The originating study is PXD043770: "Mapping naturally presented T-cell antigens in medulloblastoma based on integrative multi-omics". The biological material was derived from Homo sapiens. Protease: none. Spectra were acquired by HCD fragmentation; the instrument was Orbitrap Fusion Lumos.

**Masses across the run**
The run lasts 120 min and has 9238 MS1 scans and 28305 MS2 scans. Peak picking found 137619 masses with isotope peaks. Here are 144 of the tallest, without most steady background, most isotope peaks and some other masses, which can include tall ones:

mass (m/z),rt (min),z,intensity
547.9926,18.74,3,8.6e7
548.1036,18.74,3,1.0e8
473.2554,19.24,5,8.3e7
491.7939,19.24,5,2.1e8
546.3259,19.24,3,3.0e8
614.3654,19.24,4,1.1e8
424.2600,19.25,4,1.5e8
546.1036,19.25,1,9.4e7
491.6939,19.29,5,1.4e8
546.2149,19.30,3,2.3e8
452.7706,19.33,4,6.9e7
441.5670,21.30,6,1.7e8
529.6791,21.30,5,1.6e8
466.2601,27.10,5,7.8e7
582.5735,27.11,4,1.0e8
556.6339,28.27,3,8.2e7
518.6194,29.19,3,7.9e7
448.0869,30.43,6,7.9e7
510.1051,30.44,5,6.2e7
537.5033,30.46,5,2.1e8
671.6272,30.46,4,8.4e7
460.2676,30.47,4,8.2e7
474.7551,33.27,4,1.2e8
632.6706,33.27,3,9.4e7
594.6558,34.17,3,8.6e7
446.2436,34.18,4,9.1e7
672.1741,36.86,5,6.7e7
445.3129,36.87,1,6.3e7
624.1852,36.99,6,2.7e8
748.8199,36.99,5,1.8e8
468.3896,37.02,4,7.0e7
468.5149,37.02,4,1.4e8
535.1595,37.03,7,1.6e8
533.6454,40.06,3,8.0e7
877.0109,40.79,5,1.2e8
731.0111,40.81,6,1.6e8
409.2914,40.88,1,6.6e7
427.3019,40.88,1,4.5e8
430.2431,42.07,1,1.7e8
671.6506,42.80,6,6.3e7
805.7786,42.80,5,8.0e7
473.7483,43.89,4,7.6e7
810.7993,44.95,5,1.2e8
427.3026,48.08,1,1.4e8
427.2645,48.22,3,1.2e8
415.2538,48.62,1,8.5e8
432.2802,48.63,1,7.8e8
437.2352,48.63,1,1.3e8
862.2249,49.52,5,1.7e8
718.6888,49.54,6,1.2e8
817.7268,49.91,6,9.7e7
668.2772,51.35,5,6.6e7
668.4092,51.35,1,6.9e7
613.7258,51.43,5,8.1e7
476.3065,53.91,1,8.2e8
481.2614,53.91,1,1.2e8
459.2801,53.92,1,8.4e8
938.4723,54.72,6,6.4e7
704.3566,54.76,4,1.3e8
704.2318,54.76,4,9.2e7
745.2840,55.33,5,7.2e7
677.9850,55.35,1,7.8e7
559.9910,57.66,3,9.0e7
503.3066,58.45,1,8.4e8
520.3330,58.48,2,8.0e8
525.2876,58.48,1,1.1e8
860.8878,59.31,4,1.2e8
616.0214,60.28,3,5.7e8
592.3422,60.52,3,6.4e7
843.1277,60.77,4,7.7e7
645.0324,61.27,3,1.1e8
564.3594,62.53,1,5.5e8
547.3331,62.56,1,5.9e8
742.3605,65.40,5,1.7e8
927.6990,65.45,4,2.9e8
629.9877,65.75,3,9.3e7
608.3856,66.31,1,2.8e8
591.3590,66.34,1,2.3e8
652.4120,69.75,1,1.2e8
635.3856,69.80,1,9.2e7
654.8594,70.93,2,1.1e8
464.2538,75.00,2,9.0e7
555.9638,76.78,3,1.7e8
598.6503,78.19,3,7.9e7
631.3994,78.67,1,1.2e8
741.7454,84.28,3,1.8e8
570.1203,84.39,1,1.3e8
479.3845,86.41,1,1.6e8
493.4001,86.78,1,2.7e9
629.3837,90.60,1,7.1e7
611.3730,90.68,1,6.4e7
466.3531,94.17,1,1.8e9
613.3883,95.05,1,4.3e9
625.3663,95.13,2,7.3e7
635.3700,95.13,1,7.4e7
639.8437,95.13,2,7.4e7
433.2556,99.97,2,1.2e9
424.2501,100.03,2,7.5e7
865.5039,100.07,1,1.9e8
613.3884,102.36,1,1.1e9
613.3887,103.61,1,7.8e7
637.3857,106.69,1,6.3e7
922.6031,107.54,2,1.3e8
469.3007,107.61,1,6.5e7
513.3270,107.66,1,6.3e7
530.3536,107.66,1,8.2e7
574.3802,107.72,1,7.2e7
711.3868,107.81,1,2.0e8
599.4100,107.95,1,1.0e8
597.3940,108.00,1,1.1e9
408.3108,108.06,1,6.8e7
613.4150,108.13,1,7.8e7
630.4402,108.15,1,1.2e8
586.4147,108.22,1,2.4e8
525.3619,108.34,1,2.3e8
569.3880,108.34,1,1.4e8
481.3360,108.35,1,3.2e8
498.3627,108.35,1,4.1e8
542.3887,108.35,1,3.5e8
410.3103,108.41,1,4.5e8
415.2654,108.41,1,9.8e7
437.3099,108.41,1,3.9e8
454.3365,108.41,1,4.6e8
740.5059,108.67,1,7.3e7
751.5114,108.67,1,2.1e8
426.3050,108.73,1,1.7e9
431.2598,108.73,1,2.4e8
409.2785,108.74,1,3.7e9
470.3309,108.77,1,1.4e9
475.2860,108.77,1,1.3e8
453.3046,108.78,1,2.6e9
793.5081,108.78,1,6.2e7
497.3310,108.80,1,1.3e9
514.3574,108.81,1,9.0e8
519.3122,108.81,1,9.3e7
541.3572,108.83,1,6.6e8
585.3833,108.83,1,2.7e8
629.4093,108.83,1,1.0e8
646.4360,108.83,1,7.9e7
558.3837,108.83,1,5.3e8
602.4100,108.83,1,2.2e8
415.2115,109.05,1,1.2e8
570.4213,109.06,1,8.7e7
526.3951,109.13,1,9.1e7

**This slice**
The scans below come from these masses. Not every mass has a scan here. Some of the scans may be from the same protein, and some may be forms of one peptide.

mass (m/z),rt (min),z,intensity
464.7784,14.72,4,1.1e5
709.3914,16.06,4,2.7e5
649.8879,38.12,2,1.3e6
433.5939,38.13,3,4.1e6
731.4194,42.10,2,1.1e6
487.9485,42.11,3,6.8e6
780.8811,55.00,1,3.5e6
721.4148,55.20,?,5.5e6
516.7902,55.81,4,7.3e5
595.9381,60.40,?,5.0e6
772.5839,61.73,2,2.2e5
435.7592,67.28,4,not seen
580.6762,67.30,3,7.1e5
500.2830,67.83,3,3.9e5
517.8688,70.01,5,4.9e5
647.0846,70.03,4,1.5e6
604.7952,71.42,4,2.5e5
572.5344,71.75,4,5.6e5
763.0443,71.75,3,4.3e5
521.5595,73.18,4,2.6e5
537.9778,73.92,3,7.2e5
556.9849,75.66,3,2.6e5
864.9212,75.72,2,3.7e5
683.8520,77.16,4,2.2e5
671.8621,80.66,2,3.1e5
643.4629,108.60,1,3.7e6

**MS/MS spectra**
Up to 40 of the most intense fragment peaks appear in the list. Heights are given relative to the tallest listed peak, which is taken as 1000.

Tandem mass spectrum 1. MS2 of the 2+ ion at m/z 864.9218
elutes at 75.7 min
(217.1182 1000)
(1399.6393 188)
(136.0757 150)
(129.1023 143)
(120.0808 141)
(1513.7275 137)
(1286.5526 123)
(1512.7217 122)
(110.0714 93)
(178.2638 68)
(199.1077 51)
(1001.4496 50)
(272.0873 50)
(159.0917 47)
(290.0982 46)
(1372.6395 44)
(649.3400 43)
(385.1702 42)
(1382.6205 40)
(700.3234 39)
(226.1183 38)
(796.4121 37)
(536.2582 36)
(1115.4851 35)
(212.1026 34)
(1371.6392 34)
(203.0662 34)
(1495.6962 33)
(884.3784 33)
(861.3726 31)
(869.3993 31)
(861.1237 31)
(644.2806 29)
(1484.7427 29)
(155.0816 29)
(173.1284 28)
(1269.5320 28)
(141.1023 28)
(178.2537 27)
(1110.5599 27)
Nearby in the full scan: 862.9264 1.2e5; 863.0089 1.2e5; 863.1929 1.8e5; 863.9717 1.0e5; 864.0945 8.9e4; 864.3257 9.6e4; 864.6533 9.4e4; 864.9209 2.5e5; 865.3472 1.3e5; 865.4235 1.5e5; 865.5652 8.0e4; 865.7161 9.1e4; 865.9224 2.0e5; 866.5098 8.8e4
Ranking: {"SDSIQWFHNGNLIPT": "99%"}
From: Low affinity immunoglobulin gamma Fc region receptor II-a (FCGR2A, P12318) (or a close relative)
Peak annotations:
- 217.12: y2
- 203.07: b2
- 290.10: b3
- 1001.45: b8
- 1115.49: b9
- 1286.55: b11
- 1399.64: b12
- 700.32: b12²⁺
- 1512.72: b13
- 199.11: y2-H2O
- 272.09: b3-H2O
- 385.17: b4-H2O
- 1269.53: b11-NH3
- 1382.62: b12-NH3
- 1495.70: b13-NH3
- 1371.64: a12
- 110.07: Imm-H
- 120.08: Imm-F
- 159.09: Imm-W
- 1372.64: a12+i
- 1513.73: b13+i

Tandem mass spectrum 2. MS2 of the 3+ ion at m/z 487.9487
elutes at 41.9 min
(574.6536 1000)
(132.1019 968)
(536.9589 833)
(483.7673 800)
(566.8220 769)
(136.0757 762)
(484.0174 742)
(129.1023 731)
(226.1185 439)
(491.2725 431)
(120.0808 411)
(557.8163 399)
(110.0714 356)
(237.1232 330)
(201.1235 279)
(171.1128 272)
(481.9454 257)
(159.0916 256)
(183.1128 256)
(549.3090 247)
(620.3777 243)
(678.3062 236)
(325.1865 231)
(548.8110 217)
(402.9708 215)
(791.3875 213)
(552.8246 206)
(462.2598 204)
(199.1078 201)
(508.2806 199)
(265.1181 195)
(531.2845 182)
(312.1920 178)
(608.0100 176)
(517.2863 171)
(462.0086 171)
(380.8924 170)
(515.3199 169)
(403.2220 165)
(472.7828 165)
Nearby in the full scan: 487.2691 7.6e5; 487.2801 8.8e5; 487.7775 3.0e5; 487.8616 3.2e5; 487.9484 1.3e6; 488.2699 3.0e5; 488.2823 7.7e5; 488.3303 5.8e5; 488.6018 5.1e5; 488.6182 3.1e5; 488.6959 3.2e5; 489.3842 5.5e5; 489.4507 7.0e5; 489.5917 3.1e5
Ranking: {"YTKKVPQVSTPTL": "90%"}
From: Albumin (ALB, P02768)
Peak annotations:
- 132.10: y1
- 265.12: b2
- 620.38: b5
- 472.78: b8²⁺
- 566.82: b10²⁺
- 312.19: y3-H2O
- 557.82: b10-H2O²⁺
- 237.12: a2
- 481.95: prec-H2O³⁺
- 325.19: internal-VPQ
- 136.08: Imm-Y

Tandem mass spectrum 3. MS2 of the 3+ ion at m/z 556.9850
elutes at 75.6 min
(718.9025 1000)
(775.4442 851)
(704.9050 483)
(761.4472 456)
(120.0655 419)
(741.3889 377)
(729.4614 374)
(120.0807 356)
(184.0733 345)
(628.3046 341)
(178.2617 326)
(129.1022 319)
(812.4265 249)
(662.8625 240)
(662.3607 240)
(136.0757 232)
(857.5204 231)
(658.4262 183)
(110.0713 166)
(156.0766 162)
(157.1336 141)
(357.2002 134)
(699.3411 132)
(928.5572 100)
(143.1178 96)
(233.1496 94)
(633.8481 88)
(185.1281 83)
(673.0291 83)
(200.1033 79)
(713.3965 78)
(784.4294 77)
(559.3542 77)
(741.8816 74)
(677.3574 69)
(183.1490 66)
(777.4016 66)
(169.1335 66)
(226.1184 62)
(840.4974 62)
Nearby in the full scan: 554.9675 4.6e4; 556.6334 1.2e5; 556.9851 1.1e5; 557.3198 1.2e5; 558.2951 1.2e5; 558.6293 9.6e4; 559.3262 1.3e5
Ranking: {"GIDRDAIAQAVRGLIT": "99%"}
From: Transketolase (TKT, P29401)
Peak annotations:
- 120.07: y1
- 233.15: y2
- 559.35: y5
- 658.43: y6
- 729.46: y7
- 857.52: y8
- 928.56: y9
- 628.30: b6
- 741.39: b7
- 812.43: b8
- 633.85: b12²⁺
- 662.36: b13²⁺
- 718.90: b14²⁺
- 775.44: b15²⁺
- 840.50: y8-NH3
- 143.12: a2
- 713.40: a7
- 784.43: a8
- 157.13: internal-AI-CO
- 185.13: internal-AI
- 200.10: internal-AQ
- 662.86: b13²⁺+i

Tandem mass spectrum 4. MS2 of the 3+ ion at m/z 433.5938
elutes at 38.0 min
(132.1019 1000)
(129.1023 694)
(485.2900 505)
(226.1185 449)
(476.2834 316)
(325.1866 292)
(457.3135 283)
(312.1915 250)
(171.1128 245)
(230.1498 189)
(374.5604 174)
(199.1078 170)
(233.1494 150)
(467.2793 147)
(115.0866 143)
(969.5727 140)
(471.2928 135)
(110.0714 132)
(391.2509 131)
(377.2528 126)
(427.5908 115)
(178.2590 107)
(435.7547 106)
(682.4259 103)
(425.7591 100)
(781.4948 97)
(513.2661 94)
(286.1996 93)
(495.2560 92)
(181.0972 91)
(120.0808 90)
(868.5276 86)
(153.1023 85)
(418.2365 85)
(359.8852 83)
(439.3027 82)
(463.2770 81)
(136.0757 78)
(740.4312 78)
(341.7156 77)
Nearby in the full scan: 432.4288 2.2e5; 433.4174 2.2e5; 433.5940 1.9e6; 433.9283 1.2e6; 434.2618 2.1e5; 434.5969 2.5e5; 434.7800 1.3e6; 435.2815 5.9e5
Relative to scan 2, the neutral mass is about 163.06 Da lighter. Recurring here: scan 2's y1. Moved by the same mass, divided by the ion's charge: that scan's b5 to 457.31 (b4 here), b8²⁺ to 391.25 (b7²⁺ here), b10²⁺ to 485.29 (b9²⁺ here).
Ranking: {"TKKVPQVSTPTL": "99%"}
From: Albumin (ALB, P02768)
Peak annotations:
- 132.10: y1
- 233.15: y2
- 230.15: b2
- 457.31: b4
- 682.43: b6
- 341.72: b6²⁺
- 781.49: b7
- 391.25: b7²⁺
- 868.53: b8
- 969.57: b9
- 485.29: b9²⁺
- 312.19: y3-H2O
- 171.11: b3-NH3²⁺
- 439.30: b4-H2O
- 425.76: b8-H2O²⁺
- 476.28: b9-H2O²⁺
- 427.59: prec-H2O³⁺
- 181.10: internal-TP-H2O
- 199.11: internal-TP
- 226.12: internal-PQ
- 325.19: internal-VPQ
- 513.27: internal-PQVST

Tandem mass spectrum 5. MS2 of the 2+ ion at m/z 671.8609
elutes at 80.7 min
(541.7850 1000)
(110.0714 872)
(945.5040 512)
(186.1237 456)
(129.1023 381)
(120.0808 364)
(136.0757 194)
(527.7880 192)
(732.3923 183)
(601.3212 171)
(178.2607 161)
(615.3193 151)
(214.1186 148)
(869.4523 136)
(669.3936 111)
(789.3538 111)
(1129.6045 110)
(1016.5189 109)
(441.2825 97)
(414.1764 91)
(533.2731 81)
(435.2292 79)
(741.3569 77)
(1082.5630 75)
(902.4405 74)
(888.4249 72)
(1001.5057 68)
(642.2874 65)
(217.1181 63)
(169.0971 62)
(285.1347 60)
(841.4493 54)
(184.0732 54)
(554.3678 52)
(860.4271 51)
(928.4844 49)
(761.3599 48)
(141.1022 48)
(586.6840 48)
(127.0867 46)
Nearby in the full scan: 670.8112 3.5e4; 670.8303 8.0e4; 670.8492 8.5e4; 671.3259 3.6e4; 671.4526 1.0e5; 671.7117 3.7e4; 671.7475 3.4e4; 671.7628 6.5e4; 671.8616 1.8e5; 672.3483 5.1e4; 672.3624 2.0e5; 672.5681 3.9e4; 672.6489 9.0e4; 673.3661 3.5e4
Ranking: unidentified

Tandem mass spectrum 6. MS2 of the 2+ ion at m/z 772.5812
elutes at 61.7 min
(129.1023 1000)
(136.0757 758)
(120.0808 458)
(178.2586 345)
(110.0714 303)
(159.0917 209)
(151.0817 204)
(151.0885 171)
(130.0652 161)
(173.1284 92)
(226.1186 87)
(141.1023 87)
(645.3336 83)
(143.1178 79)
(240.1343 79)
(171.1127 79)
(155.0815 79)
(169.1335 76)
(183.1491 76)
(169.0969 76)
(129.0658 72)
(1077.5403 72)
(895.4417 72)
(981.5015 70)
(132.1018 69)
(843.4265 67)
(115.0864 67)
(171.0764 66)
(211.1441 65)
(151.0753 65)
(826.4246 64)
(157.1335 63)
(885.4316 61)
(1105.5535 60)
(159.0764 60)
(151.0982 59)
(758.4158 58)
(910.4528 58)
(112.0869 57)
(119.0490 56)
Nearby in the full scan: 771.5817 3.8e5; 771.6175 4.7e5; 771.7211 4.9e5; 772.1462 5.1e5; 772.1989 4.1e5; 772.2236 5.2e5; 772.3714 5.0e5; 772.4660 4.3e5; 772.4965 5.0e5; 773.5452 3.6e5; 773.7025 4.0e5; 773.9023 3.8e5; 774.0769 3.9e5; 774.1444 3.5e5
Ranking: not identified

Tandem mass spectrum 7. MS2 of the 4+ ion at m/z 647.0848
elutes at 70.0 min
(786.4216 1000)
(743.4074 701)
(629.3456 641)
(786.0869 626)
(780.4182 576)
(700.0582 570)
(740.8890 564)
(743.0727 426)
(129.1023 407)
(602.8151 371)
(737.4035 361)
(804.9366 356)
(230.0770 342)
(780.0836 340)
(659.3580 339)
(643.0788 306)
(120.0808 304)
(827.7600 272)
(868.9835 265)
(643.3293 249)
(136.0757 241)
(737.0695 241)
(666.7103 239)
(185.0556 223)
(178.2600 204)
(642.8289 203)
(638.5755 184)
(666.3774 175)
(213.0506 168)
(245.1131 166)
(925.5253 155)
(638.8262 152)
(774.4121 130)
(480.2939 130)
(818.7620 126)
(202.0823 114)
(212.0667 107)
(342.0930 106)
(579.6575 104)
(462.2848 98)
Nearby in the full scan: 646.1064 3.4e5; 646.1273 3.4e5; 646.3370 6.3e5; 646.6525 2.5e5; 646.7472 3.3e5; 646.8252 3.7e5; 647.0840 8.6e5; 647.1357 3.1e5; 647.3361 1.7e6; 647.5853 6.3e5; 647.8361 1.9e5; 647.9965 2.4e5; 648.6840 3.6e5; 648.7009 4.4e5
Ranking: {"DNEETFLKKYLYEIARRHPY": "99%"}
From: Albumin (ALB, P02768)
Peak annotations:
- 602.82: y9²⁺
- 659.36: y10²⁺
- 740.89: y11²⁺
- 804.94: y12²⁺
- 868.98: y13²⁺
- 579.66: y13³⁺
- 925.53: y14²⁺
- 666.38: y15³⁺
- 700.06: y16³⁺
- 743.07: y17³⁺
- 786.09: y18³⁺
- 230.08: b2
- 212.07: b2-H2O
- 213.05: b2-NH3
- 342.09: b3-NH3
- 202.08: a2
- 642.83: prec-NH3⁴⁺
- 120.08: Imm-F
- 136.08: Imm-Y
- 643.08: prec-NH3⁴⁺+i
- 643.33: prec-NH3⁴⁺+2i
- 666.71: y15³⁺+i
- 743.41: y17³⁺+i
- 786.42: y18³⁺+i

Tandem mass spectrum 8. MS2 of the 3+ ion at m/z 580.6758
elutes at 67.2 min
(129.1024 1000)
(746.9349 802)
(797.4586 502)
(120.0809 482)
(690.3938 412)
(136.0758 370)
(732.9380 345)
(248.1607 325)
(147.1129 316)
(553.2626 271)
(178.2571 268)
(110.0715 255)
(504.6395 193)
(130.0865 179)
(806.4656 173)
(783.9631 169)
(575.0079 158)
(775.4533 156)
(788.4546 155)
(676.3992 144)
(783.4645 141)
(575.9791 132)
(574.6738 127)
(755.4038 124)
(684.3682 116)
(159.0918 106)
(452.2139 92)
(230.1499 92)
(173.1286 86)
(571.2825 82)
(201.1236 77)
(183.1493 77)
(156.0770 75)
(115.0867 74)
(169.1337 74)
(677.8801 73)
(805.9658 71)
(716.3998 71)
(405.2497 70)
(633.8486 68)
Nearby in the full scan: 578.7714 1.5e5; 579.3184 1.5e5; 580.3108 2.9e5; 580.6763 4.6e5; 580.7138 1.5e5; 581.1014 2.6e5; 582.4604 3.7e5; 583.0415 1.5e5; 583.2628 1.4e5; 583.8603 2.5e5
Ranking: {"IDRDAIAQAVRGLITK": "90%"}
From: Transketolase (TKT, P29401)
Peak annotations:
- 147.11: y1
- 248.16: y2
- 504.64: y14³⁺
- 571.28: b5
- 684.37: b6
- 755.40: b7
- 633.85: b12²⁺
- 690.39: b13²⁺
- 746.93: b14²⁺
- 797.46: b15²⁺
- 129.10: y1-H2O
- 130.09: y1-NH3
- 230.15: y2-H2O
- 788.45: b15-H2O²⁺
- 201.12: a2
- 574.67: prec-H2O³⁺
- 575.01: prec-H2O³⁺+i

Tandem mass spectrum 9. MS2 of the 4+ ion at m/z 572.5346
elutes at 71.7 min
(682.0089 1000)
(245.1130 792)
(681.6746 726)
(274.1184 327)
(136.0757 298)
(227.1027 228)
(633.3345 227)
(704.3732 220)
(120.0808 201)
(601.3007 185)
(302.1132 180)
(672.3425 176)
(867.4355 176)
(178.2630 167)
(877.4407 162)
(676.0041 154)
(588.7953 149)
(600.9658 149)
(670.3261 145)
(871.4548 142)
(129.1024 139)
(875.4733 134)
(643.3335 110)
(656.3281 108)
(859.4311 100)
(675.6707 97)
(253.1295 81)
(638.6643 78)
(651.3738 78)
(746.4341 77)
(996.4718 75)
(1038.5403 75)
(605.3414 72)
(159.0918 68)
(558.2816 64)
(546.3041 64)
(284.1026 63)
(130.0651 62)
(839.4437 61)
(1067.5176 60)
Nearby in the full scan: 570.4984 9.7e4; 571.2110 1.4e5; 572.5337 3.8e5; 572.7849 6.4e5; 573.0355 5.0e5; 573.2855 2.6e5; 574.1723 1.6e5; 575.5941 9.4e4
Ranking: {"DWSGRKVFAEYASFRLEPE": "90%"}
From: Angiopoietin-related protein 2 (ANGPTL2, Q9UKU9)
Peak annotations:
- 245.11: y2
- 877.44: y7
- 302.11: b2
- 588.80: b10²⁺
- 670.33: b11²⁺
- 600.97: b15³⁺
- 638.66: b16³⁺
- 681.67: b17³⁺
- 227.10: y2-H2O
- 859.43: y7-H2O
- 284.10: b2-H2O
- 274.12: a2
- 546.30: internal-FRLE
- 120.08: Imm-F
- 136.08: Imm-Y
- 159.09: Imm-W
- 601.30: b15³⁺+i
- 682.01: b17³⁺+i

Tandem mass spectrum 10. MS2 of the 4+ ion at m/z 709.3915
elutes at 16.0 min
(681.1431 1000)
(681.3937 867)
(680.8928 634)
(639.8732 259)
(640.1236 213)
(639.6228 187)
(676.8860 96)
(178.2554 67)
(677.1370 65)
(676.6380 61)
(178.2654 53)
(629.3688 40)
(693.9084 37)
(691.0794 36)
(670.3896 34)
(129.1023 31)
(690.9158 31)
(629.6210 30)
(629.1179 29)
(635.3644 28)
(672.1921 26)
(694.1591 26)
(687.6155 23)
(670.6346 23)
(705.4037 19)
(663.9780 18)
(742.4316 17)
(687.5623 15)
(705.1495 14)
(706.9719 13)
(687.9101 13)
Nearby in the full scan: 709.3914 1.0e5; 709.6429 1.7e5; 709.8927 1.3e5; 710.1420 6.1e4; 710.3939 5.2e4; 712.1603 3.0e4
Ranking: no reliable match

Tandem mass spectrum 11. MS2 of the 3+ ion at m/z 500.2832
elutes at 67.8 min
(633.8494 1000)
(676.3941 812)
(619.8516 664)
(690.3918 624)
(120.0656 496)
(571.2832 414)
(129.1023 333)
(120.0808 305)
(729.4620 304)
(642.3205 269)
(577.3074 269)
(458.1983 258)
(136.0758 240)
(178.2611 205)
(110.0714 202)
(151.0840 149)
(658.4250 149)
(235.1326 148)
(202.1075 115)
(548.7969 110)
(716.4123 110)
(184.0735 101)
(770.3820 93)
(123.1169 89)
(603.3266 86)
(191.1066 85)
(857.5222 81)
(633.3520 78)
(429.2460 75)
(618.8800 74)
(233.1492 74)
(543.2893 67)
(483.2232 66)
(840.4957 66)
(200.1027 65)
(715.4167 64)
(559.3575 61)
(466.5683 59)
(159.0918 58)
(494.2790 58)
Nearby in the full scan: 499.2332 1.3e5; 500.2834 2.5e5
Against scan 3, the neutral mass is about 170.11 Da lighter. The peaks in common include that scan's y1, y2, y5, y6, y7 and y8. Shifted by that mass, divided by the ion's charge: that scan's b6 to 458.20 (b4 here), b7 to 571.28 (b5 here), b8 to 642.32 (b6 here), b12²⁺ to 548.80 (b10²⁺ here), b13²⁺ to 577.31 (b11²⁺ here).
Ranking: {"DRDAIAQAVRGLIT": "99%"}
From: Transketolase (TKT, P29401)
Peak annotations:
- 120.07: y1
- 233.15: y2
- 559.36: y5
- 658.43: y6
- 729.46: y7
- 857.52: y8
- 458.20: b4
- 571.28: b5
- 642.32: b6
- 770.38: b7
- 548.80: b10²⁺
- 577.31: b11²⁺
- 633.85: b12²⁺
- 690.39: b13²⁺
- 840.50: y8-NH3
- 543.29: a5
- 494.28: prec-H2O³⁺
- 200.10: internal-AQ

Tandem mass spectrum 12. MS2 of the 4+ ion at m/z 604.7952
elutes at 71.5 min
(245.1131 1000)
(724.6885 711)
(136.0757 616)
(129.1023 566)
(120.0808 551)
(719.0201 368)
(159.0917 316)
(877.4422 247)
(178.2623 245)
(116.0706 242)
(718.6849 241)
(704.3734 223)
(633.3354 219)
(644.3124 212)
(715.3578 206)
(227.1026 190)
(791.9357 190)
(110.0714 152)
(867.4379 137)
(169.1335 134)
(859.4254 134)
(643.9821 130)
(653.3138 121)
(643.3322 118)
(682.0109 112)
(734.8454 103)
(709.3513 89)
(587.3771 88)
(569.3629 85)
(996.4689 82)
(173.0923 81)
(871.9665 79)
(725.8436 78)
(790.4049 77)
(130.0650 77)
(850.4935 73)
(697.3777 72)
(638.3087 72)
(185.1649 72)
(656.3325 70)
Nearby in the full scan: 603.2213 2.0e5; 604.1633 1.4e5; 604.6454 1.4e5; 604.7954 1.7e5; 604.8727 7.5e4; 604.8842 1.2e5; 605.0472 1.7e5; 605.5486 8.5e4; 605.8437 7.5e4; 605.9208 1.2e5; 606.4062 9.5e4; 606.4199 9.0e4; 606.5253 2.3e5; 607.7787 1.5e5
Compared with scan 9, the neutral mass is about 129.04 Da heavier. The peaks in common include scan 9's y2 and y7. Shifted by that mass, divided by the ion's charge: scan 9's b10²⁺ to 653.31 (b11²⁺ here), b11²⁺ to 734.85 (b12²⁺ here), b15³⁺ to 643.98 (b16³⁺ here), b17³⁺ to 724.69 (b18³⁺ here).
Ranking: {"EDWSGRKVFAEYASFRLEPE": "90%"}
From: Angiopoietin-related protein 2 (ANGPTL2, Q9UKU9)
Peak annotations:
- 245.11: y2
- 790.40: y6
- 877.44: y7
- 653.31: b11²⁺
- 734.85: b12²⁺
- 643.98: b16³⁺
- 724.69: b18³⁺
- 227.10: y2-H2O
- 859.43: y7-H2O
- 644.31: b11-H2O²⁺
- 725.84: b12-H2O²⁺
- 120.08: Imm-F
- 136.08: Imm-Y
- 159.09: Imm-W

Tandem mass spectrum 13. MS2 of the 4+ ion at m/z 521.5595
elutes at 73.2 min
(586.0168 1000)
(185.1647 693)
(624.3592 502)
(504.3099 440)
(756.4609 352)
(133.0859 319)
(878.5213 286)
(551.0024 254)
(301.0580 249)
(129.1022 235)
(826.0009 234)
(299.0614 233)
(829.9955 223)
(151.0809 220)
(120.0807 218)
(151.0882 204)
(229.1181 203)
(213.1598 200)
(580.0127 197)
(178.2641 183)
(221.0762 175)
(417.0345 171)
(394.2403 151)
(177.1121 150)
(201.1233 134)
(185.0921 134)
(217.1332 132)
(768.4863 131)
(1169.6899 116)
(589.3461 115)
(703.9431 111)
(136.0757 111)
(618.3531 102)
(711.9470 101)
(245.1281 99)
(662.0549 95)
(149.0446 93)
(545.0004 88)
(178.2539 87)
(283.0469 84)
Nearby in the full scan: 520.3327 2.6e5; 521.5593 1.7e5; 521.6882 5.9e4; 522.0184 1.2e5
Ranking: {"VLDPFTIKPLDRKLILDS": "90%"}
From: Transketolase (TKT, P29401)
Peak annotations:
- 221.08: y2
- 1169.69: y10
- 756.46: y13²⁺
- 830.00: y14²⁺
- 878.52: y15²⁺
- 586.02: y15³⁺
- 624.36: y16³⁺
- 662.05: y17³⁺
- 213.16: b2
- 185.16: a2
- 201.12: internal-LD-CO
- 217.13: internal-PF-CO
- 229.12: internal-LD
- 245.13: internal-PF
- 120.08: Imm-F

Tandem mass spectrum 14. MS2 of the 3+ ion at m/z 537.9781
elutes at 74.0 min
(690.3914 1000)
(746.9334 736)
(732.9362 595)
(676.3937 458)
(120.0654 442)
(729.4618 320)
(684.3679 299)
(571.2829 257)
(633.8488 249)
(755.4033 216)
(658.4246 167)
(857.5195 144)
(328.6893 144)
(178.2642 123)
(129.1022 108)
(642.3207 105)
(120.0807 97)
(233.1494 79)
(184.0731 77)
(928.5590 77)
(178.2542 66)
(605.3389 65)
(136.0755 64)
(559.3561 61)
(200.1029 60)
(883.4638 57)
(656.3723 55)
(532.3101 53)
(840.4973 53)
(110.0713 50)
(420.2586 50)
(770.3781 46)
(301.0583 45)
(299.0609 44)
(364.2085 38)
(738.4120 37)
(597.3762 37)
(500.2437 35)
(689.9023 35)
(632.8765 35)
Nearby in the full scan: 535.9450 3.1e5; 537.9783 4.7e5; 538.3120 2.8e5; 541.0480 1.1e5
Compared with scan 3, this peptide measures about 57.02 Da lighter. Shared peaks include that scan's y1, y2, y5, y6, y7, y8 and y9. Moved by the same mass, divided by the ion's charge: that scan's b6 to 571.28 (b5 here), b7 to 684.37 (b6 here), b8 to 755.40 (b7 here), b12²⁺ to 605.34 (b11²⁺ here), b13²⁺ to 633.85 (b12²⁺ here).
Ranking: {"IDRDAIAQAVRGLIT": "99%"}
From: Transketolase (TKT, P29401)
Peak annotations:
- 120.07: y1
- 233.15: y2
- 559.36: y5
- 658.42: y6
- 729.46: y7
- 857.52: y8
- 928.56: y9
- 500.24: b4
- 571.28: b5
- 684.37: b6
- 755.40: b7
- 883.46: b8
- 605.34: b11²⁺
- 633.85: b12²⁺
- 690.39: b13²⁺
- 746.93: b14²⁺
- 840.50: y8-NH3
- 420.26: y8-H2O²⁺
- 656.37: a6
- 200.10: internal-AQ

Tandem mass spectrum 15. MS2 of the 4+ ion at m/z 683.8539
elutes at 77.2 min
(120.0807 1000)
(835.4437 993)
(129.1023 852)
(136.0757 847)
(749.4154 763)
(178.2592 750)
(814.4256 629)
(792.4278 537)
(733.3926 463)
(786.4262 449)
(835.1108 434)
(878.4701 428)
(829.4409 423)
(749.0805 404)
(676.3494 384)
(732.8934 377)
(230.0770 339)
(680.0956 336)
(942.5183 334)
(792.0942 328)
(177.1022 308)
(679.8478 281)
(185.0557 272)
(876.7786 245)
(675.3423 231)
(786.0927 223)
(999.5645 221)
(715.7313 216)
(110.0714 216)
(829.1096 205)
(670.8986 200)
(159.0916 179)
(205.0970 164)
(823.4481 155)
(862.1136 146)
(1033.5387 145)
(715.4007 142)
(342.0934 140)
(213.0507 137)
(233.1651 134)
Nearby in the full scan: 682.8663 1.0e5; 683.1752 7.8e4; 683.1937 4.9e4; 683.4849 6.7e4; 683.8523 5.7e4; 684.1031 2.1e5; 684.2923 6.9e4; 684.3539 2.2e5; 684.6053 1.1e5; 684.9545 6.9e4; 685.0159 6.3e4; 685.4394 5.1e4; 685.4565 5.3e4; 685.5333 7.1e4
Relative to scan 7, the neutral mass is about 147.08 Da heavier. Shared peaks include scan 7's b2. Shifted by that mass, divided by the ion's charge: that scan's y9²⁺ to 676.35 (y10²⁺ here), y10²⁺ to 732.89 (y11²⁺ here), y11²⁺ to 814.43 (y12²⁺ here), y12²⁺ to 878.47 (y13²⁺ here), y13²⁺ to 942.52 (y14²⁺ here).
Ranking: {"DNEETFLKKYLYEIARRHPYF": "90%"}
From: Albumin (ALB, P02768)
Peak annotations:
- 676.35: y10²⁺
- 732.89: y11²⁺
- 814.43: y12²⁺
- 878.47: y13²⁺
- 942.52: y14²⁺
- 715.40: y16³⁺
- 749.08: y17³⁺
- 792.09: y18³⁺
- 835.11: y19³⁺
- 230.08: b2
- 213.05: b2-NH3
- 342.09: b3-NH3
- 110.07: Imm-H
- 120.08: Imm-F
- 136.08: Imm-Y
- 715.73: y16³⁺+i
- 733.39: y11²⁺+i
- 749.42: y17³⁺+i
- 792.43: y18³⁺+i
- 835.44: y19³⁺+i

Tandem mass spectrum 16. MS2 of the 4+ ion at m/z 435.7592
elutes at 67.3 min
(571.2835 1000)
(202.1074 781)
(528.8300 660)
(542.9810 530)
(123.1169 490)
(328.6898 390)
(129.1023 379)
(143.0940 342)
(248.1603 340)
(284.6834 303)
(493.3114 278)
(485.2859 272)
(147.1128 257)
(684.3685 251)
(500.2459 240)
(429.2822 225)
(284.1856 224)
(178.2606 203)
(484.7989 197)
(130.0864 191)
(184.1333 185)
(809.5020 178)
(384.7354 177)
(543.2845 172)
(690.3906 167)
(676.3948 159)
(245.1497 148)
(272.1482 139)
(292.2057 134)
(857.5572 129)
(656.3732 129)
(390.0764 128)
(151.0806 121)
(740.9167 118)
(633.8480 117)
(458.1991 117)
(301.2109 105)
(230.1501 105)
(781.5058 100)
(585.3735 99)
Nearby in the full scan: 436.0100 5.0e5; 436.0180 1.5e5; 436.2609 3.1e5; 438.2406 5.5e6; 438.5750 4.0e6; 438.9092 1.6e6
The same neutral mass as scan 8, at another charge and at about the same time. The peaks in common include scan 8's b5, b6, b12²⁺, b13²⁺, y1 and y2.
Ranking: {"IDRDAIAQAVRGLITK": "99%"}
From: Transketolase (TKT, P29401)
Peak annotations:
- 147.11: y1
- 248.16: y2
- 857.56: y8
- 429.28: y8²⁺
- 493.31: y9²⁺
- 528.83: y10²⁺
- 585.37: y11²⁺
- 542.98: y15³⁺
- 500.25: b4
- 571.28: b5
- 684.37: b6
- 633.85: b12²⁺
- 690.39: b13²⁺
- 129.10: y1-H2O
- 130.09: y1-NH3
- 230.15: y2-H2O
- 484.80: y9-NH3²⁺
- 543.28: a5
- 656.37: a6
- 458.20: internal-DRDA

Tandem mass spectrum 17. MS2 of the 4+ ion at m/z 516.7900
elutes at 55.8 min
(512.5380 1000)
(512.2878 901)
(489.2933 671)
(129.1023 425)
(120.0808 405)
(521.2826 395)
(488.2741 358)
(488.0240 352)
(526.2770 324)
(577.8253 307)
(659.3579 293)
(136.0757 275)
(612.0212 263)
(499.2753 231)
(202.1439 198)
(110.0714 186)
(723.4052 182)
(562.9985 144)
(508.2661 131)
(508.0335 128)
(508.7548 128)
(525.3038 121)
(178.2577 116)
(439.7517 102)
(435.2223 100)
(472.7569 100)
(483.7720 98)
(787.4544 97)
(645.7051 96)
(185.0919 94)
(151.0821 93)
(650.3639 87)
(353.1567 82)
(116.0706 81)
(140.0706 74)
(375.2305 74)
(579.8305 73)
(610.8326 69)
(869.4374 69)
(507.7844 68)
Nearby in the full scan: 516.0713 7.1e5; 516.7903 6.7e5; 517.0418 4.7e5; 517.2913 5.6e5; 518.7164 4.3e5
Ranking: {"ETFLKKYLYEIARRHP": "99%"}
From: Albumin (ALB, P02768)
Peak annotations:
- 116.07: y1
- 375.23: y6²⁺
- 439.75: y7²⁺
- 521.28: y8²⁺
- 577.83: y9²⁺
- 659.36: y10²⁺
- 723.41: y11²⁺
- 787.45: y12²⁺
- 525.30: y12³⁺
- 563.00: y13³⁺
- 612.02: y14³⁺
- 645.71: y15³⁺
- 650.36: b15³⁺
- 512.54: prec-NH3⁴⁺
- 110.07: Imm-H
- 120.08: Imm-F
- 136.08: Imm-Y

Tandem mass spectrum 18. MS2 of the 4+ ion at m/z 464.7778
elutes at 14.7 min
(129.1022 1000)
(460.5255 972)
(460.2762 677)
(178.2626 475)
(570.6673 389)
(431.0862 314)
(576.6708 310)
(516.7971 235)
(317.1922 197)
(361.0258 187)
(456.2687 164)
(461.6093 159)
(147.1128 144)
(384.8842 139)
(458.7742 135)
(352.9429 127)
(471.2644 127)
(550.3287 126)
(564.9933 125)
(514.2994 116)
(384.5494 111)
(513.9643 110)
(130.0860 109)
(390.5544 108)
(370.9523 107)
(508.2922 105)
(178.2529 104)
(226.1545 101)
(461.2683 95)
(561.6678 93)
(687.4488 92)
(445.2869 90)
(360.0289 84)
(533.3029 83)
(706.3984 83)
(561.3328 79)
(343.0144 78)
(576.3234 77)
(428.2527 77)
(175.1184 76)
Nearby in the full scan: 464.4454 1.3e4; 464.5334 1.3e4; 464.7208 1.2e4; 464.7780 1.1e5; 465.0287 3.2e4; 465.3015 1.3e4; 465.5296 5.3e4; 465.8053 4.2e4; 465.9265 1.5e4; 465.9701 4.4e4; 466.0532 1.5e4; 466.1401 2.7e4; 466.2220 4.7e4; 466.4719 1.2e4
Ranking: {"RNMRFAKKHNKKGLK": "90%"}
From: Large ribosomal subunit protein eL29 (RPL29, P47914)
Peak annotations:
- 147.11: y1
- 687.45: y6
- 516.80: b8²⁺
- 390.55: b9³⁺
- 706.40: b11²⁺
- 471.26: b11³⁺
- 513.96: b12³⁺
- 570.67: b14³⁺
- 129.10: y1-H2O
- 130.09: y1-NH3
- 576.32: b9-H2O²⁺
- 460.28: prec-H2O⁴⁺
- 460.53: prec-NH3⁴⁺
- 514.30: b12³⁺+i

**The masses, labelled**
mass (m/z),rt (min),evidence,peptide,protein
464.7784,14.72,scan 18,RNMRFAKKHNKKGLK,RPL29
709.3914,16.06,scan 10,unassigned,-
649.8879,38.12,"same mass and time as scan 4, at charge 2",TKKVPQVSTPTL,ALB
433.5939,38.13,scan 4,TKKVPQVSTPTL,ALB
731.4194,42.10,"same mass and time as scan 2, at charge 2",YTKKVPQVSTPTL,ALB
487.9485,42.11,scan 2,YTKKVPQVSTPTL,ALB
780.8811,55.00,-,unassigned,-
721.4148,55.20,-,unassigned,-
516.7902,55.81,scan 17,ETFLKKYLYEIARRHP,ALB
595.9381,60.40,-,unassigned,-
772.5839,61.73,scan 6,unassigned,-
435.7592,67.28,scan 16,IDRDAIAQAVRGLITK,TKT
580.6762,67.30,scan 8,IDRDAIAQAVRGLITK,TKT
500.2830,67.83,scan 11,DRDAIAQAVRGLIT,TKT
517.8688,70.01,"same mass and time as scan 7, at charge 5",DNEETFLKKYLYEIARRHPY,ALB
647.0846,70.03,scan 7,DNEETFLKKYLYEIARRHPY,ALB
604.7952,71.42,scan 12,EDWSGRKVFAEYASFRLEPE,ANGPTL2
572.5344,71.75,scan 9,DWSGRKVFAEYASFRLEPE,ANGPTL2
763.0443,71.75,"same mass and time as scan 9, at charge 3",DWSGRKVFAEYASFRLEPE,ANGPTL2
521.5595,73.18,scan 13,VLDPFTIKPLDRKLILDS,TKT
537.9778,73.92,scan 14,IDRDAIAQAVRGLIT,TKT
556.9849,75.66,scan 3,GIDRDAIAQAVRGLIT,TKT
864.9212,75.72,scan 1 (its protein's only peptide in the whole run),SDSIQWFHNGNLIPT,FCGR2A (or a close relative) (rests on one peptide)
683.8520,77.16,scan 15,DNEETFLKKYLYEIARRHPYF,ALB
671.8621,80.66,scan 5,unassigned,-
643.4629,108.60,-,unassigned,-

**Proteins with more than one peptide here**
- Scans 2, 4, 7, 15 and 17: 5 peptides of Albumin (ALB, P02768). These scans cover residues 153-173 and 435-447 of its 609 residues.
- Scans 3, 8, 11, 13, 14 and 16: 5 peptides of Transketolase (TKT, P29401). These scans cover residues 531-548 and 606-622 of its 623 residues.
- Scans 9 and 12: 2 peptides of Angiopoietin-related protein 2 (ANGPTL2, Q9UKU9). These scans cover residues 370-389 of its 493 residues.